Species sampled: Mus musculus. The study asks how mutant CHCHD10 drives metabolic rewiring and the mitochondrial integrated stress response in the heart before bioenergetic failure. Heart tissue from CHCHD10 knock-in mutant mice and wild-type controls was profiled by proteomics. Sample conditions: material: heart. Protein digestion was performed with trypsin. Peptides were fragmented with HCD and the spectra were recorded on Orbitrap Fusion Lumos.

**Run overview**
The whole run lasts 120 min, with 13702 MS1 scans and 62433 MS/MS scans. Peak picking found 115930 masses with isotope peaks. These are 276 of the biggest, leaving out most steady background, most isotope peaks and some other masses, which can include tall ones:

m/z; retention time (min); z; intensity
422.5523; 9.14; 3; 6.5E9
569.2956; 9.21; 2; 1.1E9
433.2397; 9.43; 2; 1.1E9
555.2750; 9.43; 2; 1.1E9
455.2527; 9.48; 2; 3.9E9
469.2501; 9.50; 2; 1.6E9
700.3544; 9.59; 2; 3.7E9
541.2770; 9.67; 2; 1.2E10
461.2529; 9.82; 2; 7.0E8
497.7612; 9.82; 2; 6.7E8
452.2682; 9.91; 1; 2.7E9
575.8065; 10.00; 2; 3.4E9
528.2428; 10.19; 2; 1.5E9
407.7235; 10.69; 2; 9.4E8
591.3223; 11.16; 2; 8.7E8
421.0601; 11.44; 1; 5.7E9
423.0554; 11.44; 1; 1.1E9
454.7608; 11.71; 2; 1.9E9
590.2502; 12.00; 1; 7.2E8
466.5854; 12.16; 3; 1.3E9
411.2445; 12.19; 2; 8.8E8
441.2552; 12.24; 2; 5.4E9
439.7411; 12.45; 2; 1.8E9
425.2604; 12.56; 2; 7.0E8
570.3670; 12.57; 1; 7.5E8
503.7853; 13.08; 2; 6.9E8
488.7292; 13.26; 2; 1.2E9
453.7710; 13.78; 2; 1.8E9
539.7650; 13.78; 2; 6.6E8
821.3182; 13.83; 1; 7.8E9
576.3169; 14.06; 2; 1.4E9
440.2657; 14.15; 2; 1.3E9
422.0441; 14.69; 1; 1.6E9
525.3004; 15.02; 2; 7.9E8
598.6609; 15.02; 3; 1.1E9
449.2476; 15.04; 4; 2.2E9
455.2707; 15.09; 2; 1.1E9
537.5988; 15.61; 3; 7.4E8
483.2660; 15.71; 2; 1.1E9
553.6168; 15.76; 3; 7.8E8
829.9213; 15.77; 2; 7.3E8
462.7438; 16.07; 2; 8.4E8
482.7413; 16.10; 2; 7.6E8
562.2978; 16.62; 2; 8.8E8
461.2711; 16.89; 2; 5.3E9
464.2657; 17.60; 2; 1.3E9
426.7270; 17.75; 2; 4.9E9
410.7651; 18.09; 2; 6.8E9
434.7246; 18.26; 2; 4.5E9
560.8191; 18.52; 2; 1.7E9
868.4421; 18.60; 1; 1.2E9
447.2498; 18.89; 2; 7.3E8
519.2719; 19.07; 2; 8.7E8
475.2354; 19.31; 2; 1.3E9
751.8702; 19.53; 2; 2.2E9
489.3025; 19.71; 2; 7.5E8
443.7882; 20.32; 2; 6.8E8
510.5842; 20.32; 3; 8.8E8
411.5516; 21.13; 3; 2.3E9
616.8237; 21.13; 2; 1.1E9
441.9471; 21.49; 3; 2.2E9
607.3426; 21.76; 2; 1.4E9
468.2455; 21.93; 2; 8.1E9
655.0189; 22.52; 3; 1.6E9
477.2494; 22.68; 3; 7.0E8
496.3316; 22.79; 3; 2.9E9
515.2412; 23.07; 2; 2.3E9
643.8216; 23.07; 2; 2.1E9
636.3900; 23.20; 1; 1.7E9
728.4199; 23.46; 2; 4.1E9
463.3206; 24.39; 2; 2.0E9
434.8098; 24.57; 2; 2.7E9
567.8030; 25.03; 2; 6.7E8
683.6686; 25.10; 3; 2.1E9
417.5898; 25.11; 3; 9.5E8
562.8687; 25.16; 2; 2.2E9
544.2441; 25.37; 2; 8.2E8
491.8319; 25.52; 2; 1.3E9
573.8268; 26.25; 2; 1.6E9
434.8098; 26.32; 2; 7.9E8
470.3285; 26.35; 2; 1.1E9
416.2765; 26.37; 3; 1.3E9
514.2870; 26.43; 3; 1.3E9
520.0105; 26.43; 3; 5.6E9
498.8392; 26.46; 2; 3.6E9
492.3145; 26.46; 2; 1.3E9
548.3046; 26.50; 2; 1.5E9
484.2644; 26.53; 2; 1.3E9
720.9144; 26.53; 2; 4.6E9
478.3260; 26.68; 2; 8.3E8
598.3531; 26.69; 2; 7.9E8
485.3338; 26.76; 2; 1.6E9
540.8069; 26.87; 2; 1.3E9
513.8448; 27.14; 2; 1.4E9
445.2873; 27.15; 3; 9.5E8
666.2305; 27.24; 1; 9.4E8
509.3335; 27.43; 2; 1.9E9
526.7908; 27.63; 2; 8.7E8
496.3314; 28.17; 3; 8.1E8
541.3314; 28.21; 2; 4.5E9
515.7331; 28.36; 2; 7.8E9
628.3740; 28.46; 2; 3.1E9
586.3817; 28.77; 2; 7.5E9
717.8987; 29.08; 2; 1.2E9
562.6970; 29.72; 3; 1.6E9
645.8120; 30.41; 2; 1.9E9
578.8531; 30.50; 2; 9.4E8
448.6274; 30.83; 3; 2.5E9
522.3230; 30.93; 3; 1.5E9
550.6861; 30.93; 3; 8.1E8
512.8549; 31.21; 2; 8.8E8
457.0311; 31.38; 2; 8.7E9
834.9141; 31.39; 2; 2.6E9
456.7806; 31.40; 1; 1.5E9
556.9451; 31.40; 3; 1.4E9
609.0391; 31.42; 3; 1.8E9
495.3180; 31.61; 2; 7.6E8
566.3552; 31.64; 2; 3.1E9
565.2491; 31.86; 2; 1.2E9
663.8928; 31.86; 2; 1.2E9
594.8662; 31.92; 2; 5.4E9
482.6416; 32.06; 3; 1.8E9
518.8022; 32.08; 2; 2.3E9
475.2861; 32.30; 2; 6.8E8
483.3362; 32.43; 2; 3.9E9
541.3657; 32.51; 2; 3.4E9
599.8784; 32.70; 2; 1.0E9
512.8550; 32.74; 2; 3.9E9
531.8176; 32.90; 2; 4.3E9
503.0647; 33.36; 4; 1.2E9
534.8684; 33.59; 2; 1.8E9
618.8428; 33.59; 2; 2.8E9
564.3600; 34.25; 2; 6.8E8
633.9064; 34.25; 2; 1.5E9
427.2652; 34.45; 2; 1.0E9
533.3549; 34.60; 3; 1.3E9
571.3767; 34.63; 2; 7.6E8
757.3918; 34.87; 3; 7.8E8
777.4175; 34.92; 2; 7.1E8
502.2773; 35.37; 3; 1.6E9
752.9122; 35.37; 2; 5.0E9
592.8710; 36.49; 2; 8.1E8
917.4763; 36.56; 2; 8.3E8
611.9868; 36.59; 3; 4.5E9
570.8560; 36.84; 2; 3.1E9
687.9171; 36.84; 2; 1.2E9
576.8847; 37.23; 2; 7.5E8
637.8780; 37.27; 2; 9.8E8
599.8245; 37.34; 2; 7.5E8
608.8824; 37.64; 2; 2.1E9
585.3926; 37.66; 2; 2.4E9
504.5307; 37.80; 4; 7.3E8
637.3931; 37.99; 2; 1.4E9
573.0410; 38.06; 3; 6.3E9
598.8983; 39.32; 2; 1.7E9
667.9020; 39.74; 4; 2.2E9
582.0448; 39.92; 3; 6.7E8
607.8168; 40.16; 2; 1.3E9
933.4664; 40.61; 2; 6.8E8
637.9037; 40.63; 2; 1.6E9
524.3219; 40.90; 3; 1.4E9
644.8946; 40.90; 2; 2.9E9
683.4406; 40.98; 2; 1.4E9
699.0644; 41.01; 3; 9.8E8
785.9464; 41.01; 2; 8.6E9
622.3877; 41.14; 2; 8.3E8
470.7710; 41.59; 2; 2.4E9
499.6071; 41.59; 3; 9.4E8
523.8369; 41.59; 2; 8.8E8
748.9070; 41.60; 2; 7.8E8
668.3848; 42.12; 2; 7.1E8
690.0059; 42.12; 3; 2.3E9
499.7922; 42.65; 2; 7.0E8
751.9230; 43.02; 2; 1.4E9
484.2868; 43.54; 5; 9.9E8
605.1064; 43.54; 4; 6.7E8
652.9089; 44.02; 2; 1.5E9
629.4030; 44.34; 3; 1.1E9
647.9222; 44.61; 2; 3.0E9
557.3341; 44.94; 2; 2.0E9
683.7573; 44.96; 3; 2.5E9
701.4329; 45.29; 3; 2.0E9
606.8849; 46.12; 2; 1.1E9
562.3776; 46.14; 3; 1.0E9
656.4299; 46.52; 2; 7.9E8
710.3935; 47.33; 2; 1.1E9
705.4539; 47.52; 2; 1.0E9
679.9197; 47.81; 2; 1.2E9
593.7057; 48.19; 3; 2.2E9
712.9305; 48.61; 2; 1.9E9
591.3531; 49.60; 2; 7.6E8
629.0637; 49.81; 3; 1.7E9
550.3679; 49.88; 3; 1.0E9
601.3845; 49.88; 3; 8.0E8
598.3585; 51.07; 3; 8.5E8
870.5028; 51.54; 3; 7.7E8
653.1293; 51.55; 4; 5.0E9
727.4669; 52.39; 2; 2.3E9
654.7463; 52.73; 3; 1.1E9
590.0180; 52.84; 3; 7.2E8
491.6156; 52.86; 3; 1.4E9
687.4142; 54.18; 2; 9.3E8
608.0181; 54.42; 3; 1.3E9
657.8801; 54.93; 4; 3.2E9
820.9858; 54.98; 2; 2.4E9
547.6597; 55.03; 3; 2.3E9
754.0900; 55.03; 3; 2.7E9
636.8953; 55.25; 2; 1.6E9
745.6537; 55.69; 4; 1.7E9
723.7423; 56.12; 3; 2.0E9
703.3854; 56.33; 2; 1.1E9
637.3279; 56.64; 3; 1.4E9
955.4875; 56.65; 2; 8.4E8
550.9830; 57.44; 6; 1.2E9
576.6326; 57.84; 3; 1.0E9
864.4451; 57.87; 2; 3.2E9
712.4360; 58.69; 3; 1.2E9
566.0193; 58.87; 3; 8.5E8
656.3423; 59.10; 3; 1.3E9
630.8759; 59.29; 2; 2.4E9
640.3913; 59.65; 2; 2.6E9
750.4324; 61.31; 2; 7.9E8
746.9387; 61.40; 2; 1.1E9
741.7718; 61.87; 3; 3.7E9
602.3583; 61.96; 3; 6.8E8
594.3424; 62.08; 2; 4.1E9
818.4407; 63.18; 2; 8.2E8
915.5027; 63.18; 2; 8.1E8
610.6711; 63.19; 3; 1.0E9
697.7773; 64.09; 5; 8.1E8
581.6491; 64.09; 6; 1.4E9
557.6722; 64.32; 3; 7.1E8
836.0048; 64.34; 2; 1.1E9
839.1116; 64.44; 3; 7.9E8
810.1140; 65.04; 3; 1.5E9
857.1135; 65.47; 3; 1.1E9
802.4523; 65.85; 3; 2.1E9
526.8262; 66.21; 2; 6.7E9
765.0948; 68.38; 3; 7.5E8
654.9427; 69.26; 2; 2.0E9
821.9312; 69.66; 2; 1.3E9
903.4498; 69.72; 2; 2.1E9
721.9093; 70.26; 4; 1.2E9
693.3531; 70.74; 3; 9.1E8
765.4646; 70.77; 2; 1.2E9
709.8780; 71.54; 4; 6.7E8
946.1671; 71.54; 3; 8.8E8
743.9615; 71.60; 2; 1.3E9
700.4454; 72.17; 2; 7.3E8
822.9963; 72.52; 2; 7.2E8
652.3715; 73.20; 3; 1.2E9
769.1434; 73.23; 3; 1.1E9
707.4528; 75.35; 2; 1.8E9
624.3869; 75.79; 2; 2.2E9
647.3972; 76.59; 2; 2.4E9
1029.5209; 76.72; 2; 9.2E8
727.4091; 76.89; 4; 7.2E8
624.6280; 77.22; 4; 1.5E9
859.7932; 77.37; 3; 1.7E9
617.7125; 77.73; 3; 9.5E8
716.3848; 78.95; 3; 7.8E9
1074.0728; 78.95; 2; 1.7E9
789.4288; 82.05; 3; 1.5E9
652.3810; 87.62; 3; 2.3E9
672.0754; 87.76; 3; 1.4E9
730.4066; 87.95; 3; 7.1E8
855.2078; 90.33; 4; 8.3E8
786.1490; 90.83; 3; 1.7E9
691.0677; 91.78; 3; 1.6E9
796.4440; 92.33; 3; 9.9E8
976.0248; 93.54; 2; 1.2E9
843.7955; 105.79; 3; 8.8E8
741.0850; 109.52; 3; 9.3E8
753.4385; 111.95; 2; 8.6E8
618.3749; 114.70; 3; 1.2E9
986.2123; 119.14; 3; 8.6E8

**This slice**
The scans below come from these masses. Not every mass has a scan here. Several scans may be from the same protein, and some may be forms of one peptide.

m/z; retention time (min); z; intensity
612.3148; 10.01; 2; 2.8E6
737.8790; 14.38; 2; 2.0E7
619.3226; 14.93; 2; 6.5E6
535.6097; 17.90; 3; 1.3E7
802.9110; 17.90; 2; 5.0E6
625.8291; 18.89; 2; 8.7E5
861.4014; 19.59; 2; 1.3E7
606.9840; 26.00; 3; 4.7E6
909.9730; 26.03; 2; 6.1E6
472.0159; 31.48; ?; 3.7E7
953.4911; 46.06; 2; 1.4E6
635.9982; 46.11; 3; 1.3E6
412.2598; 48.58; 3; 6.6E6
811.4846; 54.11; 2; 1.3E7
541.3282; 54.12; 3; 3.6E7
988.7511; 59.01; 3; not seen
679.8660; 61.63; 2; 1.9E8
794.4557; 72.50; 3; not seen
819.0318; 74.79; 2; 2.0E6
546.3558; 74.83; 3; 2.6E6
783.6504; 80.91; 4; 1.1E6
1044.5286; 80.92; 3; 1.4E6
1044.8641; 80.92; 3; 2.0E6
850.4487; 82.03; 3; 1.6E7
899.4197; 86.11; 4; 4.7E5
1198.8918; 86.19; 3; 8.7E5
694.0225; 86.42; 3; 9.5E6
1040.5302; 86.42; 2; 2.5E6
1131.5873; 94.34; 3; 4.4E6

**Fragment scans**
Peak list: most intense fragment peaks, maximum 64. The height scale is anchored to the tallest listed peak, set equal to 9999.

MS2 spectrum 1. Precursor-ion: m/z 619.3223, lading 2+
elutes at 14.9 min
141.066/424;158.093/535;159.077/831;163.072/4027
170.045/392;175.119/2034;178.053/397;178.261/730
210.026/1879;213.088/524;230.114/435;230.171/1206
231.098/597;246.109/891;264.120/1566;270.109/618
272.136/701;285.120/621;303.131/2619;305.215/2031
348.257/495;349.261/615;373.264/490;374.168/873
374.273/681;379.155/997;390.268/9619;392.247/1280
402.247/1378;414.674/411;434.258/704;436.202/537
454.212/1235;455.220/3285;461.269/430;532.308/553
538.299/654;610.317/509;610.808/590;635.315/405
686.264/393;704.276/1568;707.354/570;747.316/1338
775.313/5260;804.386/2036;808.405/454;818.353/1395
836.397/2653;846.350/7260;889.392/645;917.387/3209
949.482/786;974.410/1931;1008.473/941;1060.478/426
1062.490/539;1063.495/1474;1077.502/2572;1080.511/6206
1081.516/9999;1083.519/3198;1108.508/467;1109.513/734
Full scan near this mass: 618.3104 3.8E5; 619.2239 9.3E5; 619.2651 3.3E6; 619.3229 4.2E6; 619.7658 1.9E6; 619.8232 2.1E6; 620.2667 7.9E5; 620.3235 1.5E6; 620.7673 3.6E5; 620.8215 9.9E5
Putative peptide: (+304.21)-EGESELNR
Probability: 90%
Next best: -
Source protein: Cytoskeleton-associated protein 4 (Ckap4, Q8BMK4)
What each peak is: 158.093 = y1-NH3, 175.119 = y1, 272.136 = y2-NH3, 305.215 = tag ion, 402.247 = y3, 434.258 = b1, 610.317 = p-H2O(2+), 610.808 = p-NH3(2+), 707.354 = b4, 804.386 = y7, 808.405 = a5, 836.397 = b5, 949.482 = b6

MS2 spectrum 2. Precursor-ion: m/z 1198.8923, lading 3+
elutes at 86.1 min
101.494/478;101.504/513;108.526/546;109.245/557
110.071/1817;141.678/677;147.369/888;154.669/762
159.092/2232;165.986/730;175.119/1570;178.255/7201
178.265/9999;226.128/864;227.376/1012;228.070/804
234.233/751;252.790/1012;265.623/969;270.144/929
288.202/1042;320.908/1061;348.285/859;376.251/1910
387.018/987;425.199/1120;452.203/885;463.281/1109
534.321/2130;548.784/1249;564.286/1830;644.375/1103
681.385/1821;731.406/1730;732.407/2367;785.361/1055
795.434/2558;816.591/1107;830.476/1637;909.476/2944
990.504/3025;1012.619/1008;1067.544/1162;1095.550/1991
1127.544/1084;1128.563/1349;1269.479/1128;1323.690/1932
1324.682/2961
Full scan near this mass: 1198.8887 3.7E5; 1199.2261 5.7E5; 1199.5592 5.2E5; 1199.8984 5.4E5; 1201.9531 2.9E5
Putative peptide: (+304.21)-ASAFNNWC(+57.02)ENAEEDLSEPVHC(+57.02)VSLNEIR
Probability: 99%
Next best: -
Source protein: Spectrin alpha chain, erythrocytic 1 (Spta1, P08032)
What each peak is: 110.071 = imm H, 159.092 = imm W, 175.119 = y1, 288.202 = y2, 376.251 = b1, 463.281 = b2, 534.321 = b3, 564.286 = y9(2+), 644.375 = y5, 681.385 = b4, 731.406 = y6, 795.434 = b5, 830.476 = y7, 909.476 = b6, 990.504 = y8, 1095.550 = b7, 1323.690 = y11, 1324.682 = y11 isotope

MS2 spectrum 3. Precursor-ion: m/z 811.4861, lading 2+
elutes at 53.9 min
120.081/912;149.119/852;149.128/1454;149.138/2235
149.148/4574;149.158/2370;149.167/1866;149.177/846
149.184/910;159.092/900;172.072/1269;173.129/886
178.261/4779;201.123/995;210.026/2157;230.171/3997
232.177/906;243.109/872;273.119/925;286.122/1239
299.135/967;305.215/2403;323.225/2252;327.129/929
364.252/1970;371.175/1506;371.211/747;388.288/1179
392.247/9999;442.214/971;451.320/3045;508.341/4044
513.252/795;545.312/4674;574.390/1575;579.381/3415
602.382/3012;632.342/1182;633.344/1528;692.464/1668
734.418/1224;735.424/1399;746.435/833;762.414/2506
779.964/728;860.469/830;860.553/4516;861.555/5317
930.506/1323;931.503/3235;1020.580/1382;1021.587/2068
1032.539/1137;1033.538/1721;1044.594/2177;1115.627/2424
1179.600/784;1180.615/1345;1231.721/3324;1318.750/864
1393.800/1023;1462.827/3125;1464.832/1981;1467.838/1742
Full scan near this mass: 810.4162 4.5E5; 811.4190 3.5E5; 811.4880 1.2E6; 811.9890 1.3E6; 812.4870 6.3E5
Putative peptide: (+304.21)-SPIC(+57.02)PALAGK(+304.21)
Probability: 99%
Next best: -
Source protein: NAD-dependent protein deacylase sirtuin-5, mitochondrial (Sirt5, Q8K2C6)
What each peak is: 305.215 = tag ion, 364.252 = a1, 371.175 = PIC(+57.02) internal, 392.247 = b1, 442.214 = IC(+57.02)PA internal, 451.320 = y1, 508.341 = y2, 574.390 = a3, 579.381 = y3, 602.382 = b3, 692.464 = y4, 734.418 = a4, 762.414 = b4, 860.553 = y6, 930.506 = b6, 1020.580 = y7

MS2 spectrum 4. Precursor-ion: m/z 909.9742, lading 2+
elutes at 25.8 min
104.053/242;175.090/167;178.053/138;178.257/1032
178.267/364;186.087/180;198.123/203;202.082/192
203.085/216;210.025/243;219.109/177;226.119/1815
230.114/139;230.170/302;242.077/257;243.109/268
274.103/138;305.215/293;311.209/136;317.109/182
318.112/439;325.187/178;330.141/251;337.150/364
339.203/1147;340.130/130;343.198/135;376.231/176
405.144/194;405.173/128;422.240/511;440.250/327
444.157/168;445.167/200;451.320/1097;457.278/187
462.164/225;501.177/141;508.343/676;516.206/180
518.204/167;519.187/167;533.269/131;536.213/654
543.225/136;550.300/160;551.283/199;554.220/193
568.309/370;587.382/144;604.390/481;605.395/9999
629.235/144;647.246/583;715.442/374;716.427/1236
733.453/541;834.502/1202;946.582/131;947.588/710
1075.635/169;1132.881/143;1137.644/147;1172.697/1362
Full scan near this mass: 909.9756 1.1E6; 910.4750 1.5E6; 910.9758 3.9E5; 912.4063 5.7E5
Putative peptide: MADSGGQPQLTQPGK(+304.21)
Probability: 99%
Next best: -
Source protein: Protein NDRG2 (Ndrg2, Q9QYG0)
What each peak is: 104.053 = imm M, 175.090 = a2, 186.087 = GQ internal, 198.123 = QP-CO internal, 202.082 = SGG internal, 203.085 = b2, 226.119 = QP internal, 230.114 = TQ internal, 243.109 = GGQ internal, 274.103 = ADS internal, 305.215 = tag ion, 317.109 = DSGG internal, 318.112 = b3, 325.187 = QLT-H2O internal, 330.141 = SGGQ internal, 339.203 = PQL internal, 343.198 = QLT internal, 405.144 = b4, 440.250 = PQLT internal, 444.157 = b5-H2O, 451.320 = y1, 462.164 = b5, 501.177 = b6-H2O, 508.343 = y2, 519.187 = b6, 568.309 = PQLTQ internal, 587.382 = y3-H2O, 605.395 = y3, 629.235 = b7-H2O, 647.246 = b7, 715.442 = y4-H2O, 716.427 = y4-NH3, 733.453 = y4, 834.502 = y5, 947.588 = y6, 1075.635 = y7, 1172.697 = y8

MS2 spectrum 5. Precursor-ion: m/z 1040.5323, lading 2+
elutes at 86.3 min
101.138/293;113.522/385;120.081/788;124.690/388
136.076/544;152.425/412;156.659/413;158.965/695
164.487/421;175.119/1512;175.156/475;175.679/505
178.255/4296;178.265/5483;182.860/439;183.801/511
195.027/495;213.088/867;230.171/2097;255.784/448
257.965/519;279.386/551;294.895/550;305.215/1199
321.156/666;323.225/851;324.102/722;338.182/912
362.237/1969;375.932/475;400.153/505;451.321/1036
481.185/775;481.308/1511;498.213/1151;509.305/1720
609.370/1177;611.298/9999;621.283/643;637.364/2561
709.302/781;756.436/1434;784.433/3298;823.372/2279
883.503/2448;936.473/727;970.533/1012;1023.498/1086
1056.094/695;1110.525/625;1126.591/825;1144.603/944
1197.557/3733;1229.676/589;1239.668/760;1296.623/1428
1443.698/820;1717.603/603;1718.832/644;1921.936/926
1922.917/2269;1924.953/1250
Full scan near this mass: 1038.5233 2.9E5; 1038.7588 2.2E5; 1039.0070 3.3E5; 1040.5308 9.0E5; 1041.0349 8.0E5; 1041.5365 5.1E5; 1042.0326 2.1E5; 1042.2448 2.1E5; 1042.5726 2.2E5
Putative peptide: (+304.21)-GFQFVSSSLPDIC(+57.02)YR
Probability: 99%
Next best: -
Source protein: Isoform 2 of CCHC-type zinc finger nucleic acid binding protein (Cnbp, P53996-2) (or a close relative)
What each peak is: 120.081 = imm F, 136.076 = imm Y, 175.119 = y1, 213.088 = PD internal, 305.215 = tag ion, 321.156 = y2-NH3, 324.102 = C(+57.02)Y internal, 338.182 = y2, 362.237 = b1, 481.185 = y3-NH3, 481.308 = a2, 498.213 = y3, 509.305 = b2, 609.370 = a3, 611.298 = y4, 637.364 = b3, 709.302 = y5-NH3, 756.436 = a4, 784.433 = b4, 823.372 = y6, 883.503 = b5, 936.473 = y7, 970.533 = b6, 1023.498 = y8, 1110.525 = y9, 1126.591 = b8-H2O, 1144.603 = b8, 1197.557 = y10, 1239.668 = b9-H2O, 1296.623 = y11, 1443.698 = y12, 1718.832 = y14

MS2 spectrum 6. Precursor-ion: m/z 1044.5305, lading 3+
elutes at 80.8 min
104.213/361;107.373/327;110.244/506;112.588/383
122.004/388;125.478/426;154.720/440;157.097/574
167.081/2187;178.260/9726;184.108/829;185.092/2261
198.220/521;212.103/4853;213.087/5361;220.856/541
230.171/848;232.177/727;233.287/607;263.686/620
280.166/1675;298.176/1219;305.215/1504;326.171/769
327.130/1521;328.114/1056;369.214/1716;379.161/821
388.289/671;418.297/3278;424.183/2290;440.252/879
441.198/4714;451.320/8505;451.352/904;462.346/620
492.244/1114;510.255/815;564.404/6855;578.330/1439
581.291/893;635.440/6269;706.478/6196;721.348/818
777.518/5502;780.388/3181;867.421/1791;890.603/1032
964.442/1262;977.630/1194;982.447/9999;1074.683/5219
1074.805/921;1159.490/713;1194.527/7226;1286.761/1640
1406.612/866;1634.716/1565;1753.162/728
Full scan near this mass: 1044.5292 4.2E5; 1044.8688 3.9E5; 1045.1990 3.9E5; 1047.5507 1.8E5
Putative peptide: (+304.21)-LC(+57.02)SDSDPDPDLDPNPDPSLAAALK(+304.21)
Probability: 99%
Next best: -
Source protein: Amino acid permease/ SLC12A domain-containing protein (Q8C6Y2)
What each peak is: 157.097 = PS-CO internal, 167.081 = PS-H2O internal, 184.108 = PN-CO internal, 185.092 = PS internal, 212.103 = PN internal, 213.087 = DP internal, 280.166 = PSL-H2O internal, 298.176 = PSL internal, 305.215 = tag ion, 326.171 = PDL internal, 327.130 = DPN internal, 328.114 = DPD internal, 369.214 = PSLA internal, 418.297 = b1, 424.183 = DPNP internal, 440.252 = PSLAA internal, 441.198 = DPDL internal, 451.320 = y1, 510.255 = PDPSL internal, 564.404 = y2, 578.330 = b2, 581.291 = PDPSLA internal, 635.440 = y3, 706.478 = y4, 777.518 = y5, 780.388 = b4, 867.421 = b5, 890.603 = y6, 964.442 = b6-H2O, 977.630 = y7, 982.447 = b6, 1074.683 = y8, 1194.527 = b8, 1286.761 = y10, 1406.612 = b10, 1634.716 = b12

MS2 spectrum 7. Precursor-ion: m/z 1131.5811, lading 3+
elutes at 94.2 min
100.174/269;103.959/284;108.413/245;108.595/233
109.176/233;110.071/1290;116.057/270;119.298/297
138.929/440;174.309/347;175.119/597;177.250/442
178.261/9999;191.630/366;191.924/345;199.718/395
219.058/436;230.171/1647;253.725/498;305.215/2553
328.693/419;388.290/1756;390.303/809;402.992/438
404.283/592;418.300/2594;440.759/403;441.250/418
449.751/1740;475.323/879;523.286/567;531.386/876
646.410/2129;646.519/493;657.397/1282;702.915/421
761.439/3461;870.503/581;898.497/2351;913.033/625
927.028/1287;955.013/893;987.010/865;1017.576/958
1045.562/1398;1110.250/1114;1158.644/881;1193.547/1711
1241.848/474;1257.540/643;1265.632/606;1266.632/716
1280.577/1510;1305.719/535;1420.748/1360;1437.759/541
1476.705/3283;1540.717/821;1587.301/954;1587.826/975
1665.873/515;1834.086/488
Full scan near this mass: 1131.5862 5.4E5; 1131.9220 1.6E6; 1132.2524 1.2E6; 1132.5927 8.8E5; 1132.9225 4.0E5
Putative peptide: unidentified

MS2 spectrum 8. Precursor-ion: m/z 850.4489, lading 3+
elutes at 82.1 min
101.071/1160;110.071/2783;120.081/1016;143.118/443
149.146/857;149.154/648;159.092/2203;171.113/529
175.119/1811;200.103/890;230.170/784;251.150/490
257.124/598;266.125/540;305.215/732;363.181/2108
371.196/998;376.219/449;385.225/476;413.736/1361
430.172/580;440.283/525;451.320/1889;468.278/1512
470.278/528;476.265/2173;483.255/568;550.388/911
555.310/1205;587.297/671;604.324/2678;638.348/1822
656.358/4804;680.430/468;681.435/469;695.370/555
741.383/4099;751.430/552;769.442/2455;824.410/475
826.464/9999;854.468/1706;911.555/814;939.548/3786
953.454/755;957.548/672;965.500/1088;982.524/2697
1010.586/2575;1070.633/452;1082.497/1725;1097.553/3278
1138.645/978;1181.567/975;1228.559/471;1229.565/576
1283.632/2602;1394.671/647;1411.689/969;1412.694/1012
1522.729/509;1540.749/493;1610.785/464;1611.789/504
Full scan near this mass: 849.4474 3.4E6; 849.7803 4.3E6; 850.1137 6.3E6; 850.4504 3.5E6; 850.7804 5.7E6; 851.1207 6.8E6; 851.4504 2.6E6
Putative peptide: (+304.21)-YSTIGLAQQWDQLHQLGMR
Probability: 99%
Next best: -
Source protein: Spectrin alpha chain, erythrocytic 1 (Spta1, P08032)
What each peak is: 101.071 = imm Q, 110.071 = imm H, 143.118 = IG-CO internal, 159.092 = imm W, 171.113 = IG internal, 175.119 = y1, 200.103 = AQ internal, 251.150 = LH internal, 257.124 = QQ internal, 266.125 = HQ internal, 305.215 = tag ion, 363.181 = y3, 371.196 = y6(2+), 430.172 = QWD internal, 440.283 = a1, 468.278 = b1, 476.265 = y4, 483.255 = y8-NH3(2+), 555.310 = b2, 587.297 = y5-NH3, 604.324 = y5, 638.348 = b3-H2O, 656.358 = b3, 741.383 = y6, 751.430 = b4-H2O, 769.442 = b4, 826.464 = b5, 854.468 = y7, 911.555 = a6, 939.548 = b6, 965.500 = y8-NH3, 982.524 = y8, 1010.586 = b7, 1097.553 = y9, 1138.645 = b8, 1283.632 = y10, 1394.671 = y11-NH3, 1411.689 = y11, 1412.694 = y11 isotope, 1522.729 = y12-NH3, 1610.785 = y13, 1611.789 = y13 isotope
Looks chimeric with: (+304.21)-FQDEEEVFEWNNEVK(+304.21), charge 3, m/z 850.76; its peaks: 451.320 = y1, 550.388 = y2, 695.370 = b3, 824.410 = b4, 953.454 = b5, 1082.497 = b6, 1181.567 = b7

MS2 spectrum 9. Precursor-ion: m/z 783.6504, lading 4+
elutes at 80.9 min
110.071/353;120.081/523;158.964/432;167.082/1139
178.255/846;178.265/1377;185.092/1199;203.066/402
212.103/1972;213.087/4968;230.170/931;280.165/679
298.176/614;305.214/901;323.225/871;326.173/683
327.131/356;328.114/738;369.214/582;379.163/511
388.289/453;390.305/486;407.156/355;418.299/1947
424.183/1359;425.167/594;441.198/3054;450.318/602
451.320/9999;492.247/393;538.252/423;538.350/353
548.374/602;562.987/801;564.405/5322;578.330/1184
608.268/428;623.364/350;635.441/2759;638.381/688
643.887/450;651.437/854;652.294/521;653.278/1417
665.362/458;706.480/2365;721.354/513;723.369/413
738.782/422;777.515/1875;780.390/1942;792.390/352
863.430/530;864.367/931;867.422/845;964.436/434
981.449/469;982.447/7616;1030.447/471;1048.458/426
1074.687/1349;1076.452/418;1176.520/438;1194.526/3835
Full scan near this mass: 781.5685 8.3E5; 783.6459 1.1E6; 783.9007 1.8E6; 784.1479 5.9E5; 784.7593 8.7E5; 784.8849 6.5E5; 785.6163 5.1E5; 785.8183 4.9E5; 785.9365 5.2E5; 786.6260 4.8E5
The same neutral mass as scan 6, in a different charge state and at about the same time. The peaks in common include scan 6's b6, b8, y1, y2, y3, y4, y5 and y8.
Putative peptide: (+304.21)-LC(+57.02)SDSDPDPDLDPNPDPSLAAALK(+304.21)
Probability: 99%
Next best: -
Source protein: Amino acid permease/ SLC12A domain-containing protein (Q8C6Y2)
What each peak is: 167.082 = PS-H2O internal, 185.092 = PS internal, 203.066 = SD internal, 212.103 = PN internal, 213.087 = DP internal, 280.165 = PSL-H2O internal, 298.176 = PSL internal, 305.214 = tag ion, 326.173 = PDL internal, 327.131 = DPN internal, 328.114 = DPD internal, 369.214 = PSLA internal, 390.305 = a1, 418.299 = b1, 424.183 = DPNP internal, 425.167 = DPDP internal, 441.198 = DPDL internal, 451.320 = y1, 538.252 = PDPDL internal, 564.405 = y2, 578.330 = b2, 608.268 = PNPDPS internal, 635.441 = y3, 643.887 = y10(2+), 652.294 = PDLDPN internal, 653.278 = PDPDLD internal, 665.362 = b3, 706.480 = y4, 777.515 = y5, 780.390 = b4, 867.422 = b5, 964.436 = b6-H2O, 982.447 = b6, 1074.687 = y8, 1176.520 = b8-H2O, 1194.526 = b8

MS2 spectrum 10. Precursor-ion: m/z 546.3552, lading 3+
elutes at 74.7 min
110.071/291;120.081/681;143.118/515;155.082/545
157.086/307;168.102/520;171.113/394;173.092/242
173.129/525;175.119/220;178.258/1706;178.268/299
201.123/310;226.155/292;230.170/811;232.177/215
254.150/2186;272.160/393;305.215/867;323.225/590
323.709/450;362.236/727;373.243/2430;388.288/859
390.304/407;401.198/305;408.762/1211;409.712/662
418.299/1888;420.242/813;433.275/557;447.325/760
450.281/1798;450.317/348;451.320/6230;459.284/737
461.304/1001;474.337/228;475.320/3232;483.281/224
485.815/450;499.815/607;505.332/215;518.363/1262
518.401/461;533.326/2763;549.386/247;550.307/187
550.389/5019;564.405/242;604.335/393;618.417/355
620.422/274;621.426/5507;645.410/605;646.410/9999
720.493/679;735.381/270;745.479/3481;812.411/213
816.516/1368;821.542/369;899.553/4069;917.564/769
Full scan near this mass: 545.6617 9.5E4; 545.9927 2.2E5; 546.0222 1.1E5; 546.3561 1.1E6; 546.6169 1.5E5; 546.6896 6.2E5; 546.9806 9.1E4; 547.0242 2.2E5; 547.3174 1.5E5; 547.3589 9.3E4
Putative peptide: (+304.21)-DLIVATVAVK(+304.21)
Probability: 99%
Next best: -
Source protein: Bifunctional purine biosynthesis protein ATIC (Atic, Q9CWJ9)
What each peak is: 143.118 = VA-CO internal, 155.082 = AT-H2O internal, 171.113 = VA internal, 173.092 = AT internal, 173.129 = TV-CO internal, 201.123 = TV internal, 254.150 = VAT-H2O internal, 272.160 = VAT internal, 305.215 = tag ion, 420.242 = b1, 451.320 = y1, 505.332 = a2, 533.326 = b2, 550.389 = y2, 618.417 = a3, 621.426 = y3, 646.410 = b3, 720.493 = y4, 745.479 = b4, 816.516 = b5, 821.542 = y5, 899.553 = b6-H2O, 917.564 = b6

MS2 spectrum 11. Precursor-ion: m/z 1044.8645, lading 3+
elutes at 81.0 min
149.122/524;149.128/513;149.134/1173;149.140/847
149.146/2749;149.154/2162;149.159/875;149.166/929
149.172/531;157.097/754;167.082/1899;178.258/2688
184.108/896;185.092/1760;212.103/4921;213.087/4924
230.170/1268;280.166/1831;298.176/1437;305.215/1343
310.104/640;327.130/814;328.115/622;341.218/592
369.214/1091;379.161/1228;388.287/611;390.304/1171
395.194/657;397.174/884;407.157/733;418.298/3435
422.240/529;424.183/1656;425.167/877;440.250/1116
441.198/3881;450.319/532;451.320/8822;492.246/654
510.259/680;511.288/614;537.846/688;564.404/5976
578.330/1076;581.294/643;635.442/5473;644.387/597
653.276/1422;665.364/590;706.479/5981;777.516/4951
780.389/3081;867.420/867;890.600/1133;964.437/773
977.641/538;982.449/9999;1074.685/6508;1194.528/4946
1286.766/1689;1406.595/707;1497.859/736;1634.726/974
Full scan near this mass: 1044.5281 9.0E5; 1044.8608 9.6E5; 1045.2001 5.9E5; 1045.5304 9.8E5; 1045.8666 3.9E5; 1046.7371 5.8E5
Putative peptide: (+304.21)-LC(+57.02)SDSDPDPDLDPNPDPSLAAALK(+304.21) picked at isotope +1
Probability: 99%
Next best: -
Source protein: Amino acid permease/ SLC12A domain-containing protein (Q8C6Y2)
What each peak is: 157.097 = PS-CO internal, 167.082 = PS-H2O internal, 184.108 = PN-CO internal, 185.092 = PS internal, 212.103 = PN internal, 213.087 = DP internal, 280.166 = PSL-H2O internal, 298.176 = PSL internal, 305.215 = tag ion, 327.130 = DPN internal, 328.115 = DPD internal, 369.214 = PSLA internal, 390.304 = a1, 397.174 = PDPS internal, 418.298 = b1, 424.183 = DPNP internal, 425.167 = DPDP internal, 440.250 = PSLAA internal, 441.198 = DPDL internal, 451.320 = y1, 510.259 = PDPSL internal, 511.288 = PSLAAA internal, 537.846 = y8(2+), 564.404 = y2, 578.330 = b2, 581.294 = PDPSLA internal, 635.442 = y3, 653.276 = PDPDLD internal, 665.364 = b3, 706.479 = y4, 777.516 = y5, 780.389 = b4, 867.420 = b5, 890.600 = y6, 964.437 = b6-H2O, 977.641 = y7, 982.449 = b6, 1074.685 = y8, 1194.528 = b8, 1286.766 = y10, 1406.595 = b10, 1497.859 = y12, 1634.726 = b12

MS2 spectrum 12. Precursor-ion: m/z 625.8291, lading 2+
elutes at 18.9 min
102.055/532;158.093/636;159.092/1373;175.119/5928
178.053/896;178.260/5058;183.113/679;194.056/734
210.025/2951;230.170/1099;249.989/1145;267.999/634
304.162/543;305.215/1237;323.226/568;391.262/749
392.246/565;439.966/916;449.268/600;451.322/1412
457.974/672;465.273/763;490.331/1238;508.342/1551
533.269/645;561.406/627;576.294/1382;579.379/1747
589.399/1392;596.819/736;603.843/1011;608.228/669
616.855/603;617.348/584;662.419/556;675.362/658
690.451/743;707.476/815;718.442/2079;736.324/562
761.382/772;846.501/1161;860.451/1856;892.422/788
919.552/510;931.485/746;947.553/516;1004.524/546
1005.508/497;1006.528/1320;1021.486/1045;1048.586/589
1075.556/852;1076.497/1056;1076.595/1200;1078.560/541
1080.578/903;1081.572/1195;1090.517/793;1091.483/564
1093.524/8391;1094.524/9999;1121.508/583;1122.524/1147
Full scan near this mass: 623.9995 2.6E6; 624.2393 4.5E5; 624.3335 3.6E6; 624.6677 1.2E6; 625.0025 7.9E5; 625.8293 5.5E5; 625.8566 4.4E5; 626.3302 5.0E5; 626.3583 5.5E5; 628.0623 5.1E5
Putative peptide: (+304.21)-SGPEC(+57.02)GLAR
Probability: 90%
Next best: -
Source protein: ADAMTS-like protein 2 (Adamtsl2, Q7TSK7)
What each peak is: 102.055 = imm E, 158.093 = y1-NH3, 175.119 = y1, 305.215 = tag ion, 392.246 = b1, 449.268 = b2, 576.294 = y5, 675.362 = b4, 892.422 = b6, 1005.508 = b7

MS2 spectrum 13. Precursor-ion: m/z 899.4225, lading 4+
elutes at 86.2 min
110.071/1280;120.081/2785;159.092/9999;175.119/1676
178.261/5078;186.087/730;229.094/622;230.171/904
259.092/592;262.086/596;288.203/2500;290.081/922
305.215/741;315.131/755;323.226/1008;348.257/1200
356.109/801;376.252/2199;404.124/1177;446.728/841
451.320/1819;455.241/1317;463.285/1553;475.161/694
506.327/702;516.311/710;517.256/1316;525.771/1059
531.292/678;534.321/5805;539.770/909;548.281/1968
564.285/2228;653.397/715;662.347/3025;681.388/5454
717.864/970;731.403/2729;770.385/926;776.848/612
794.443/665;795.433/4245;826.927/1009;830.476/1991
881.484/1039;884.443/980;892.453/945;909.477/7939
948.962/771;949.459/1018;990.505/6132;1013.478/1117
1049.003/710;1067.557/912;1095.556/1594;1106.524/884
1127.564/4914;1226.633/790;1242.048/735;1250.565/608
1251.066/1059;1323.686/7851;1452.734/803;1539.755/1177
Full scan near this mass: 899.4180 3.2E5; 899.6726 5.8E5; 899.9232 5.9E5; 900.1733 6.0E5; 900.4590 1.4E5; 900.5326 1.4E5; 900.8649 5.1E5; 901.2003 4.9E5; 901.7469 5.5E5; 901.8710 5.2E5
The same neutral mass as scan 2, at another charge and at about the same time. Shared peaks include that scan's b7, y1, y2, y6, y7, y8, y9(2+) and y11.
Putative peptide: (+304.21)-ASAFNNWC(+57.02)ENAEEDLSEPVHC(+57.02)VSLNEIR
Probability: 99%
Next best: -
Source protein: Spectrin alpha chain, erythrocytic 1 (Spta1, P08032)
What each peak is: 110.071 = imm H, 120.081 = imm F, 159.092 = imm W, 175.119 = y1, 186.087 = NA internal, 229.094 = NN internal, 259.092 = EE internal, 262.086 = C(+57.02)E-CO internal, 288.203 = y2, 290.081 = C(+57.02)E internal, 305.215 = tag ion, 315.131 = ENA internal, 348.257 = a1, 376.252 = b1, 404.124 = C(+57.02)EN internal, 463.285 = b2, 475.161 = C(+57.02)ENA internal, 506.327 = a3, 516.311 = b3-H2O, 531.292 = y4, 534.321 = b3, 564.285 = y9(2+), 653.397 = a4, 662.347 = y11(2+), 681.388 = b4, 717.864 = y12-H2O(2+), 731.403 = y6, 770.385 = y13(2+), 795.433 = b5, 826.927 = y14(2+), 830.476 = y7, 881.484 = a6, 884.443 = y15(2+), 892.453 = b6-NH3, 909.477 = b6, 948.962 = y16(2+), 949.459 = y16(2+) isotope, 990.505 = y8, 1013.478 = y17(2+), 1049.003 = y18(2+), 1067.557 = a7, 1095.556 = b7, 1127.564 = y9, 1226.633 = y10, 1242.048 = y21-NH3(2+), 1250.565 = y21(2+), 1251.066 = y21(2+) isotope, 1323.686 = y11, 1452.734 = y12, 1539.755 = y13

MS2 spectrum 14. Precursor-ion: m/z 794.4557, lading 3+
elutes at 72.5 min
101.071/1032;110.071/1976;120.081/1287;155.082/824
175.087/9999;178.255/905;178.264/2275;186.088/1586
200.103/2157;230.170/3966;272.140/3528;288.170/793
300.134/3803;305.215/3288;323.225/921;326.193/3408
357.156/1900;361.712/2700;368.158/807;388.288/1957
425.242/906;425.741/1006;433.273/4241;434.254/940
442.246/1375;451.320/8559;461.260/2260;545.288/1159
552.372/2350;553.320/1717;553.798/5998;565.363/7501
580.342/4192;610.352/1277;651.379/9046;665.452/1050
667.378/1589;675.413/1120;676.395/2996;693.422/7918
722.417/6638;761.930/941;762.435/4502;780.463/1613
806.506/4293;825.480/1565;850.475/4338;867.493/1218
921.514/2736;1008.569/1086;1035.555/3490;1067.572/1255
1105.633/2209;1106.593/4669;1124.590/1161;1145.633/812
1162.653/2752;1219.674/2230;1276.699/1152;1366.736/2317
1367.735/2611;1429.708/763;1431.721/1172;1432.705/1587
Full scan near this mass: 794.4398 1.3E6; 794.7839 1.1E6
Putative peptide: unknown

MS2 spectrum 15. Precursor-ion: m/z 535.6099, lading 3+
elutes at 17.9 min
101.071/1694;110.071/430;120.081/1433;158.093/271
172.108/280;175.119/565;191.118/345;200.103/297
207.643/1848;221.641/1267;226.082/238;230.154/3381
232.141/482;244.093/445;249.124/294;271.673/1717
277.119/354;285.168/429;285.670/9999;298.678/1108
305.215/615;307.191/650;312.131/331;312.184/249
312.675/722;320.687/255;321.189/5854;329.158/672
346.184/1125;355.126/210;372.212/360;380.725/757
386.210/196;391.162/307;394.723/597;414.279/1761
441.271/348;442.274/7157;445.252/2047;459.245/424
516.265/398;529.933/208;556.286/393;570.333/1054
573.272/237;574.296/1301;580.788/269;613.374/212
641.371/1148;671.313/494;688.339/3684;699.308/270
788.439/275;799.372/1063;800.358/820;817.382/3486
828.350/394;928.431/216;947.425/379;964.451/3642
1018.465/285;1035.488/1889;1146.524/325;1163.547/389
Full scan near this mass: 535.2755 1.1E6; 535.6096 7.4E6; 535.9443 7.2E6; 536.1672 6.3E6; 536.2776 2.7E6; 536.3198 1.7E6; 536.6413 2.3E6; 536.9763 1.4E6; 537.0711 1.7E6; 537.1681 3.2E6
Putative peptide: (+304.21)-HQAFENEVNGR
Probability: 99%
Next best: -
Source protein: Spectrin alpha chain, erythrocytic 1 (Spta1, P08032)
What each peak is: 101.071 = imm Q, 110.071 = imm H, 120.081 = imm F, 158.093 = y1-NH3, 172.108 = QA-CO internal, 175.119 = y1, 200.103 = QA internal, 221.641 = b1(2+), 226.082 = EN-H2O internal, 232.141 = y2, 244.093 = EN internal, 249.124 = FE-CO internal, 277.119 = FE internal, 285.670 = b2(2+), 305.215 = tag ion, 312.184 = b3-H2O(2+), 312.675 = b3-NH3(2+), 321.189 = b3(2+), 329.158 = y3-NH3, 346.184 = y3, 386.210 = b4-NH3(2+), 391.162 = FEN internal, 394.723 = b4(2+), 414.279 = a1, 442.274 = b1, 445.252 = y4, 459.245 = b5(2+), 516.265 = b6(2+), 529.933 = p-NH3(3+), 556.286 = y5-H2O, 570.333 = b2, 573.272 = y10-H2O(2+), 574.296 = y5, 580.788 = b7(2+), 613.374 = a3, 641.371 = b3, 671.313 = y6-NH3, 688.339 = y6, 788.439 = b4, 799.372 = y7-H2O, 800.358 = y7-NH3, 817.382 = y7, 947.425 = y8-NH3, 964.451 = y8, 1018.465 = y9-NH3, 1035.488 = y9, 1146.524 = y10-NH3, 1163.547 = y10

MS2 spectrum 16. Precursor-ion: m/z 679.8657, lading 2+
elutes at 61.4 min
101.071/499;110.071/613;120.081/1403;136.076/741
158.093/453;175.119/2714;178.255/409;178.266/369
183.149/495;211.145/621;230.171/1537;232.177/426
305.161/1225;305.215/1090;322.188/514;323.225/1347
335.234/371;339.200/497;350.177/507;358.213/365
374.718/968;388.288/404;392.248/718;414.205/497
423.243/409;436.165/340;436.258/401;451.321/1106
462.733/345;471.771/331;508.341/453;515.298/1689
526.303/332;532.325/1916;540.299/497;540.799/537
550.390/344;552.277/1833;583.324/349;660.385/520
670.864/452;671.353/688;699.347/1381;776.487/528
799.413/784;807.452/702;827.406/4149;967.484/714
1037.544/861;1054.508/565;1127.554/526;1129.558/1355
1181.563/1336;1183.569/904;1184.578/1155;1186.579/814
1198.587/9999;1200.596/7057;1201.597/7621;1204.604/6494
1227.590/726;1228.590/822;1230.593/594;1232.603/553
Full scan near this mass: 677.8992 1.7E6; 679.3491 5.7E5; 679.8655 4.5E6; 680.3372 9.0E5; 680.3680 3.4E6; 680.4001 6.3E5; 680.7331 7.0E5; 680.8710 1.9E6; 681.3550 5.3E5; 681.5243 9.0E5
Putative peptide: (+304.21)-SC(+57.02)FQPLFR
Probability: 99%
Next best: -
Source protein: Protein NDRG2 (Ndrg2, Q9QYG0)
What each peak is: 101.071 = imm Q, 120.081 = imm F, 158.093 = y1-NH3, 175.119 = y1, 305.161 = y2-NH3, 305.215 = tag ion, 322.188 = y2, 358.213 = PLF internal, 392.248 = b1, 436.165 = C(+57.02)FQ internal, 515.298 = y4-NH3, 532.325 = y4, 552.277 = b2, 660.385 = y5, 670.864 = p-H2O(2+), 671.353 = p-NH3(2+), 699.347 = b3, 799.413 = a4, 807.452 = y6, 827.406 = b4, 967.484 = y7, 1037.544 = b6

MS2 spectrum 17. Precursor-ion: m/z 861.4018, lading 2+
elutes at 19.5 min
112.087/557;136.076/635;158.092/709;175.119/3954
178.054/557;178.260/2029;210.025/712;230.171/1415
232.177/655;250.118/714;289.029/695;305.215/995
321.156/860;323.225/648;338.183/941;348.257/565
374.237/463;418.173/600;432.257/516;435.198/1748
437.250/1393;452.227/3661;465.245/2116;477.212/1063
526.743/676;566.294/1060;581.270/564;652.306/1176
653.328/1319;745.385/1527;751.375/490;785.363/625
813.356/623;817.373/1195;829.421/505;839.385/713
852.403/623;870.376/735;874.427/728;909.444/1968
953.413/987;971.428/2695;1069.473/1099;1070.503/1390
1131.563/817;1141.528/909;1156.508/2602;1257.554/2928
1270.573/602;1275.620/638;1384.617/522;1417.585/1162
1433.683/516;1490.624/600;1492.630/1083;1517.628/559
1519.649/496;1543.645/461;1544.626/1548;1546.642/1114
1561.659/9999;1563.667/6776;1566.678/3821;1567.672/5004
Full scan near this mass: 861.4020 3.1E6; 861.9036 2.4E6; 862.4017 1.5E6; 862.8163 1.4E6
Putative peptide: (+304.21)-C(+57.02)TSC(+57.02)GTVAENYR
Probability: 99%
Next best: -
Source protein: NAD-dependent protein deacylase sirtuin-5, mitochondrial (Sirt5, Q8K2C6)
What each peak is: 112.087 = imm R-NH3, 136.076 = imm Y, 158.092 = y1-NH3, 175.119 = y1, 305.215 = tag ion, 321.156 = y2-NH3, 338.183 = y2, 418.173 = C(+57.02)GTV internal, 435.198 = y3-NH3, 437.250 = a1, 452.227 = y3, 465.245 = b1, 566.294 = b2, 581.270 = y4, 652.306 = y5, 653.328 = b3, 751.375 = y6, 785.363 = a4, 813.356 = b4, 852.403 = p-H2O(2+), 870.376 = b5, 909.444 = y8, 953.413 = b6-H2O, 971.428 = b6, 1069.473 = y9, 1070.503 = b7, 1141.528 = b8, 1156.508 = y10, 1257.554 = y11, 1270.573 = b9, 1384.617 = b10

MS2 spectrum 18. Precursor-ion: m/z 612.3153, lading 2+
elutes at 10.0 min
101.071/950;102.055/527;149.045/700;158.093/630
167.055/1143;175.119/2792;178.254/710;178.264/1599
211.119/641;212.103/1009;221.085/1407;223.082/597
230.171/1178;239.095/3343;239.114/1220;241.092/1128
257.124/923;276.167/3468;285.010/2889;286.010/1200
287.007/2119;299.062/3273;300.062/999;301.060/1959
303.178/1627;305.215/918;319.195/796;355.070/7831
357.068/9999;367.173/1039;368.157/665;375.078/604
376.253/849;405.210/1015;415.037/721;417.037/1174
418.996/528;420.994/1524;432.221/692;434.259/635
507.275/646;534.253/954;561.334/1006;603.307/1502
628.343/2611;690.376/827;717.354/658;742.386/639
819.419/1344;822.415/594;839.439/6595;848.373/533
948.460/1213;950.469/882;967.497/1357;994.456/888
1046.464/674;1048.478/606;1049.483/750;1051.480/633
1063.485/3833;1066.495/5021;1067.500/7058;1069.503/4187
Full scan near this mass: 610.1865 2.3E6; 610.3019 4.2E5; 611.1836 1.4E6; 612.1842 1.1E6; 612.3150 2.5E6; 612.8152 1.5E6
Putative peptide: (+304.21)-AANEEETR
Probability: 90%
Next best: -
Source protein: Protein diaphanous homolog 2 (Diaph2, O70566)
What each peak is: 102.055 = imm E, 158.093 = y1-NH3, 175.119 = y1, 276.167 = y2, 305.215 = tag ion, 376.253 = b1, 405.210 = y3, 534.253 = y4, 561.334 = b3, 603.307 = p-H2O(2+), 690.376 = b4, 819.419 = b5, 848.373 = y7, 948.460 = b6

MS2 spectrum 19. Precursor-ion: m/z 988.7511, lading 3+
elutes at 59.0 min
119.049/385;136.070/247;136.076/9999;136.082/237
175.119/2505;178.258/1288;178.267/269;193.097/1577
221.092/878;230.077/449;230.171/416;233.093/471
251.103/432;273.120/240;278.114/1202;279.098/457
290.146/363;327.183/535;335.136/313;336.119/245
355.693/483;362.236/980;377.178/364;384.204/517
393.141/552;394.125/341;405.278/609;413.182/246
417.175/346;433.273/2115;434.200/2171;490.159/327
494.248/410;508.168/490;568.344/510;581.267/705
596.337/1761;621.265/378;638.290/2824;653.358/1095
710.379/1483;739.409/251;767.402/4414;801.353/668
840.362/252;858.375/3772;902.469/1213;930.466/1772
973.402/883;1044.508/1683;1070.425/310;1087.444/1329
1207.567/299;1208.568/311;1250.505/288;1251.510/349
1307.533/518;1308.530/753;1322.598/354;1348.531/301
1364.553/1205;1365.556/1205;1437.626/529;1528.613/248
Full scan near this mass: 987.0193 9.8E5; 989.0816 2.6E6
Putative peptide: (+304.21)-GAYGGGYGGYDDYGGYNDGYGFGSDR
Probability: 99%
Next best: -
Source protein: Heterogeneous nuclear ribonucleoprotein H2 (Hnrnph2, P70333)
What each peak is: 136.076 = imm Y, 175.119 = y1, 193.097 = YG-CO internal, 221.092 = YG internal, 230.077 = ND internal, 251.103 = YD-CO internal, 273.120 = y2-NH3, 278.114 = YN internal, 279.098 = YD internal, 290.146 = y2, 335.136 = GYN internal, 336.119 = GYD internal, 362.236 = b1, 377.178 = y3, 393.141 = YND internal, 394.125 = YDD internal, 405.278 = a2, 417.175 = y4-NH3, 433.273 = b2, 434.200 = y4, 568.344 = a3, 581.267 = y5, 596.337 = b3, 621.265 = y6-NH3, 638.290 = y6, 653.358 = b4, 710.379 = b5, 739.409 = a6, 767.402 = b6, 801.353 = y7, 840.362 = y8-H2O, 858.375 = y8, 902.469 = a7, 930.466 = b7, 973.402 = y9, 1044.508 = b9, 1070.425 = y10-NH3, 1087.444 = y10, 1207.567 = b10, 1208.568 = b10 isotope, 1250.505 = y11, 1251.510 = y11 isotope, 1307.533 = y12, 1308.530 = y12 isotope, 1322.598 = b11, 1364.553 = y13, 1365.556 = y13 isotope, 1437.626 = b12

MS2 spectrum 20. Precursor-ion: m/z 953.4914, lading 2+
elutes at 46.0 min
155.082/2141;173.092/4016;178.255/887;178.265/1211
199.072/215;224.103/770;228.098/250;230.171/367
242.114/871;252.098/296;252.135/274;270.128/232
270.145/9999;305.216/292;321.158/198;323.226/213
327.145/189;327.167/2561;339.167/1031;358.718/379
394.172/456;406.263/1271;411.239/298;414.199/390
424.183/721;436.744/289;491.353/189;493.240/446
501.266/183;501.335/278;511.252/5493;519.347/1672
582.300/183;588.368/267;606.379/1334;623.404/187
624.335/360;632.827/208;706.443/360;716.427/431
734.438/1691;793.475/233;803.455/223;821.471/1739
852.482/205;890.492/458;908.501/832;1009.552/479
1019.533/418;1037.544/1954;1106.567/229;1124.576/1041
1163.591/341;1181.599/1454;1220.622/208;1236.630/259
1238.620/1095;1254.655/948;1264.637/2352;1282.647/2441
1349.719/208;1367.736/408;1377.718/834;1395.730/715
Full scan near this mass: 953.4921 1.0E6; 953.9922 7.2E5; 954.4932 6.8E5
Putative peptide: (+304.21)-TLSQSSESGTLPSGPPG
Probability: 99%
Next best: -
Source protein: Protein NDRG2 (Ndrg2, Q9QYG0)
What each peak is: 155.082 = y2-H2O, 173.092 = y2, 224.103 = PSG-H2O internal, 242.114 = PSG internal, 252.135 = y3-H2O, 270.145 = y3, 305.216 = tag ion, 327.167 = y4, 339.167 = PSGP internal, 406.263 = b1, 414.199 = y5, 491.353 = a2, 493.240 = y6-H2O, 501.335 = b2-H2O, 511.252 = y6, 519.347 = b2, 588.368 = b3-H2O, 606.379 = b3, 624.335 = y7, 706.443 = a4, 716.427 = b4-H2O, 734.438 = b4, 793.475 = a5, 803.455 = b5-H2O, 821.471 = b5, 890.492 = b6-H2O, 908.501 = b6, 1009.552 = a7, 1019.533 = b7-H2O, 1037.544 = b7, 1106.567 = b8-H2O, 1124.576 = b8, 1163.591 = b9-H2O, 1181.599 = b9, 1254.655 = a10, 1264.637 = b10-H2O, 1282.647 = b10, 1367.736 = a11, 1377.718 = b11-H2O, 1395.730 = b11

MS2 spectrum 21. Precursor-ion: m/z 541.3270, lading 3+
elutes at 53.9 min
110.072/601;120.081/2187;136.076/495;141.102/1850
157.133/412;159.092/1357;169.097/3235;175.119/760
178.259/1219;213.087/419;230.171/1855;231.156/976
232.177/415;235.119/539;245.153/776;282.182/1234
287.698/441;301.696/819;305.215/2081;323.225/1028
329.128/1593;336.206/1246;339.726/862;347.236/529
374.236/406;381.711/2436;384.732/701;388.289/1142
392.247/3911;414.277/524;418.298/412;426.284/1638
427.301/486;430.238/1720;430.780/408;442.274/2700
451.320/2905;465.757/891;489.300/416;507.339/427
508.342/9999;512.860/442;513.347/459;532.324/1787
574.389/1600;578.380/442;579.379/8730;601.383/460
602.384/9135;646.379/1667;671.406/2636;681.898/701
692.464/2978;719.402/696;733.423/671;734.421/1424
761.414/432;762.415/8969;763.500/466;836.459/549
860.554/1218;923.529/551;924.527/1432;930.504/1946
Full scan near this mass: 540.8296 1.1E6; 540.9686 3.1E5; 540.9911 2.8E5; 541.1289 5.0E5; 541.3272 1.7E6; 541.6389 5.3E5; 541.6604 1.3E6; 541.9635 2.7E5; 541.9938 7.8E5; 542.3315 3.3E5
Same neutral mass as scan 3, at another charge and at about the same time. Shared peaks include that scan's b3, b4, b6, y1, y2, y3, y4 and y6.
Putative peptide: (+304.21)-SPIC(+57.02)PALAGK(+304.21)
Probability: 99%
Next best: -
Source protein: NAD-dependent protein deacylase sirtuin-5, mitochondrial (Sirt5, Q8K2C6)
What each peak is: 141.102 = PA-CO internal, 169.097 = PA internal, 282.182 = PAL internal, 305.215 = tag ion, 329.128 = C(+57.02)PA internal, 392.247 = b1, 430.780 = y6(2+), 451.320 = y1, 489.300 = b2, 508.342 = y2, 574.389 = a3, 579.379 = y3, 602.384 = b3, 692.464 = y4, 734.421 = a4, 762.415 = b4, 763.500 = y5, 860.554 = y6, 930.504 = b6

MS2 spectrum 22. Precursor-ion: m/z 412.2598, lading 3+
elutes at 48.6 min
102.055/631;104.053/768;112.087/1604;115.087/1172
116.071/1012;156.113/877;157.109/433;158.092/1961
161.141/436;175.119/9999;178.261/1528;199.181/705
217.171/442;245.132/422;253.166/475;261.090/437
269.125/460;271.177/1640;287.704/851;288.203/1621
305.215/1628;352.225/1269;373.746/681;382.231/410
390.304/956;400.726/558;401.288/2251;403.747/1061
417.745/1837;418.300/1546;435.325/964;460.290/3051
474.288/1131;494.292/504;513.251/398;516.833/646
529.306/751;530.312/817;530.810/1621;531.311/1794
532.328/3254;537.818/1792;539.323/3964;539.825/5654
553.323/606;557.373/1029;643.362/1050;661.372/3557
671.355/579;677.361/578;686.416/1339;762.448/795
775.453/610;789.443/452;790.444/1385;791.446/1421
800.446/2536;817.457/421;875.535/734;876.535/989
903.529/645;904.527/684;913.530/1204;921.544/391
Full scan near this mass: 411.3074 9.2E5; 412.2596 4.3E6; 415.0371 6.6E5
Putative peptide: (+304.21)-LREMLIR
Probability: 99%
Next best: -
Source protein: Septin-11 (Septin11, Q8C1B7) (or a close relative)
What each peak is: 102.055 = imm E, 104.053 = imm M, 112.087 = imm R-NH3, 157.109 = y1-H2O, 158.092 = y1-NH3, 175.119 = y1, 245.132 = ML internal, 261.090 = EM internal, 271.177 = y2-NH3, 287.704 = b2(2+), 288.203 = y2, 305.215 = tag ion, 352.225 = b3(2+), 390.304 = a1, 400.726 = y6-NH3(2+), 401.288 = y3, 417.745 = b4(2+), 418.300 = b1, 474.288 = b5(2+), 532.328 = y4, 557.373 = b2-NH3, 643.362 = y5-H2O, 661.372 = y5, 686.416 = b3-NH3, 800.446 = y6-NH3

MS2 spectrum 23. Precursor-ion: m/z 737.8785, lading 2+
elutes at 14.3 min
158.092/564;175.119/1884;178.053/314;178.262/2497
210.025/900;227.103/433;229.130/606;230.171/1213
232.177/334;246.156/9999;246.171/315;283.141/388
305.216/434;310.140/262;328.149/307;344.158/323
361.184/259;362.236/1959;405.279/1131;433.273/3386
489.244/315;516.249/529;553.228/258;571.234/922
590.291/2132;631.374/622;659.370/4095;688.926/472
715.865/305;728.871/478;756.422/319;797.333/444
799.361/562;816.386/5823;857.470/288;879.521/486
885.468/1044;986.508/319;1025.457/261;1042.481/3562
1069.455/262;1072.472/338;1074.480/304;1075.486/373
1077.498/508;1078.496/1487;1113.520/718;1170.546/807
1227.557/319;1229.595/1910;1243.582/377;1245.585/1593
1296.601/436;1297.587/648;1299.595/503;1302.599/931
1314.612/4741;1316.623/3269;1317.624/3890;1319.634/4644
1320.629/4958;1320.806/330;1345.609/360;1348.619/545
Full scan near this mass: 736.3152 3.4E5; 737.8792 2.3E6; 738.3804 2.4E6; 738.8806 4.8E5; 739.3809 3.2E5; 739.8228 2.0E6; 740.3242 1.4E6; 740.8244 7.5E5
Putative peptide: (+304.21)-GAPEPETQDAR
Probability: 99%
Next best: -
Source protein: NAD-dependent protein deacylase sirtuin-5, mitochondrial (Sirt5, Q8K2C6)
What each peak is: 158.092 = y1-NH3, 175.119 = y1, 227.103 = PE internal, 229.130 = y2-NH3, 246.156 = y2, 305.216 = tag ion, 310.140 = PET-H2O internal, 328.149 = PET internal, 344.158 = y3-NH3, 361.184 = y3, 362.236 = b1, 405.279 = a2, 433.273 = b2, 489.244 = y4, 571.234 = PETQD internal, 590.291 = y5, 631.374 = a4, 659.370 = b4, 728.871 = p-H2O(2+), 756.422 = b5, 799.361 = y7-NH3, 816.386 = y7, 857.470 = a6, 885.468 = b6, 986.508 = b7, 1025.457 = y9-NH3, 1042.481 = y9, 1113.520 = y10, 1229.595 = b9

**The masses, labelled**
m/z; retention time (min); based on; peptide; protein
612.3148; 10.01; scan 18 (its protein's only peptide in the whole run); (+304.21)-AANEEETR; Diaph2 (rests on one peptide)
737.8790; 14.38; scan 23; (+304.21)-GAPEPETQDAR; Sirt5
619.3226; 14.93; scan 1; (+304.21)-EGESELNR; Ckap4
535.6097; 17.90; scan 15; (+304.21)-HQAFENEVNGR; Spta1
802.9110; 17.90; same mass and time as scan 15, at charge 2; (+304.21)-HQAFENEVNGR; Spta1
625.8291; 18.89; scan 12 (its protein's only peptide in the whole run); (+304.21)-SGPEC(+57.02)GLAR; Adamtsl2 (rests on one peptide)
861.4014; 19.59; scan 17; (+304.21)-C(+57.02)TSC(+57.02)GTVAENYR; Sirt5
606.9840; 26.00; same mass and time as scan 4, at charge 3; MADSGGQPQLTQPGK(+304.21); Ndrg2
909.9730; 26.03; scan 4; MADSGGQPQLTQPGK(+304.21); Ndrg2
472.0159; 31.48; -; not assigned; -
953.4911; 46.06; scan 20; (+304.21)-TLSQSSESGTLPSGPPG; Ndrg2
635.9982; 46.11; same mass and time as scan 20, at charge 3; (+304.21)-TLSQSSESGTLPSGPPG; Ndrg2
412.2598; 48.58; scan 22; (+304.21)-LREMLIR; Septin11 (or a close relative)
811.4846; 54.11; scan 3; (+304.21)-SPIC(+57.02)PALAGK(+304.21); Sirt5
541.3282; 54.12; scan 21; (+304.21)-SPIC(+57.02)PALAGK(+304.21); Sirt5
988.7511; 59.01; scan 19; (+304.21)-GAYGGGYGGYDDYGGYNDGYGFGSDR; Hnrnph2
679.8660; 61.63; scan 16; (+304.21)-SC(+57.02)FQPLFR; Ndrg2
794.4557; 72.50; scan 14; not assigned; -
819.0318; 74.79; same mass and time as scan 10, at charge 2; (+304.21)-DLIVATVAVK(+304.21); Atic
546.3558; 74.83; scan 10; (+304.21)-DLIVATVAVK(+304.21); Atic
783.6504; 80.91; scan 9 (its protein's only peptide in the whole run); (+304.21)-LC(+57.02)SDSDPDPDLDPNPDPSLAAALK(+304.21); Amino acid permease/ SLC12A domain-containing protein (Q8C6Y2) (rests on one peptide)
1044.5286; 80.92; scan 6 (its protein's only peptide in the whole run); (+304.21)-LC(+57.02)SDSDPDPDLDPNPDPSLAAALK(+304.21); Amino acid permease/ SLC12A domain-containing protein (Q8C6Y2) (rests on one peptide)
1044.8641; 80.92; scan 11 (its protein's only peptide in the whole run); (+304.21)-LC(+57.02)SDSDPDPDLDPNPDPSLAAALK(+304.21) picked at isotope +1; Amino acid permease/ SLC12A domain-containing protein (Q8C6Y2) (rests on one peptide)
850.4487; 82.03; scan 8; (+304.21)-YSTIGLAQQWDQLHQLGMR; Spta1
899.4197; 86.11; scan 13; (+304.21)-ASAFNNWC(+57.02)ENAEEDLSEPVHC(+57.02)VSLNEIR; Spta1
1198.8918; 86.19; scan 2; (+304.21)-ASAFNNWC(+57.02)ENAEEDLSEPVHC(+57.02)VSLNEIR; Spta1
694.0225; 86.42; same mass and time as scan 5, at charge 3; (+304.21)-GFQFVSSSLPDIC(+57.02)YR; Cnbp (or a close relative)
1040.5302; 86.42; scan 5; (+304.21)-GFQFVSSSLPDIC(+57.02)YR; Cnbp (or a close relative)
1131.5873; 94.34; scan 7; not assigned; -

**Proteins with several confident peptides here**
- Scans 2, 8, 13 and 15: 3 peptides of Spectrin alpha chain, erythrocytic 1 (Spta1, P08032). These scans cover residues 1539-1549, 2048-2075 and 2229-2247 of its 2415 residues.
- Scans 3, 17, 21 and 23: 3 peptides of NAD-dependent protein deacylase sirtuin-5, mitochondrial (Sirt5, Q8K2C6). These scans cover residues 166-198 of its 310 residues.
- Scans 4, 16 and 20: 3 peptides of Protein NDRG2 (Ndrg2, Q9QYG0). These scans cover residues 77-84, 288-302 and 348-364 of its 371 residues.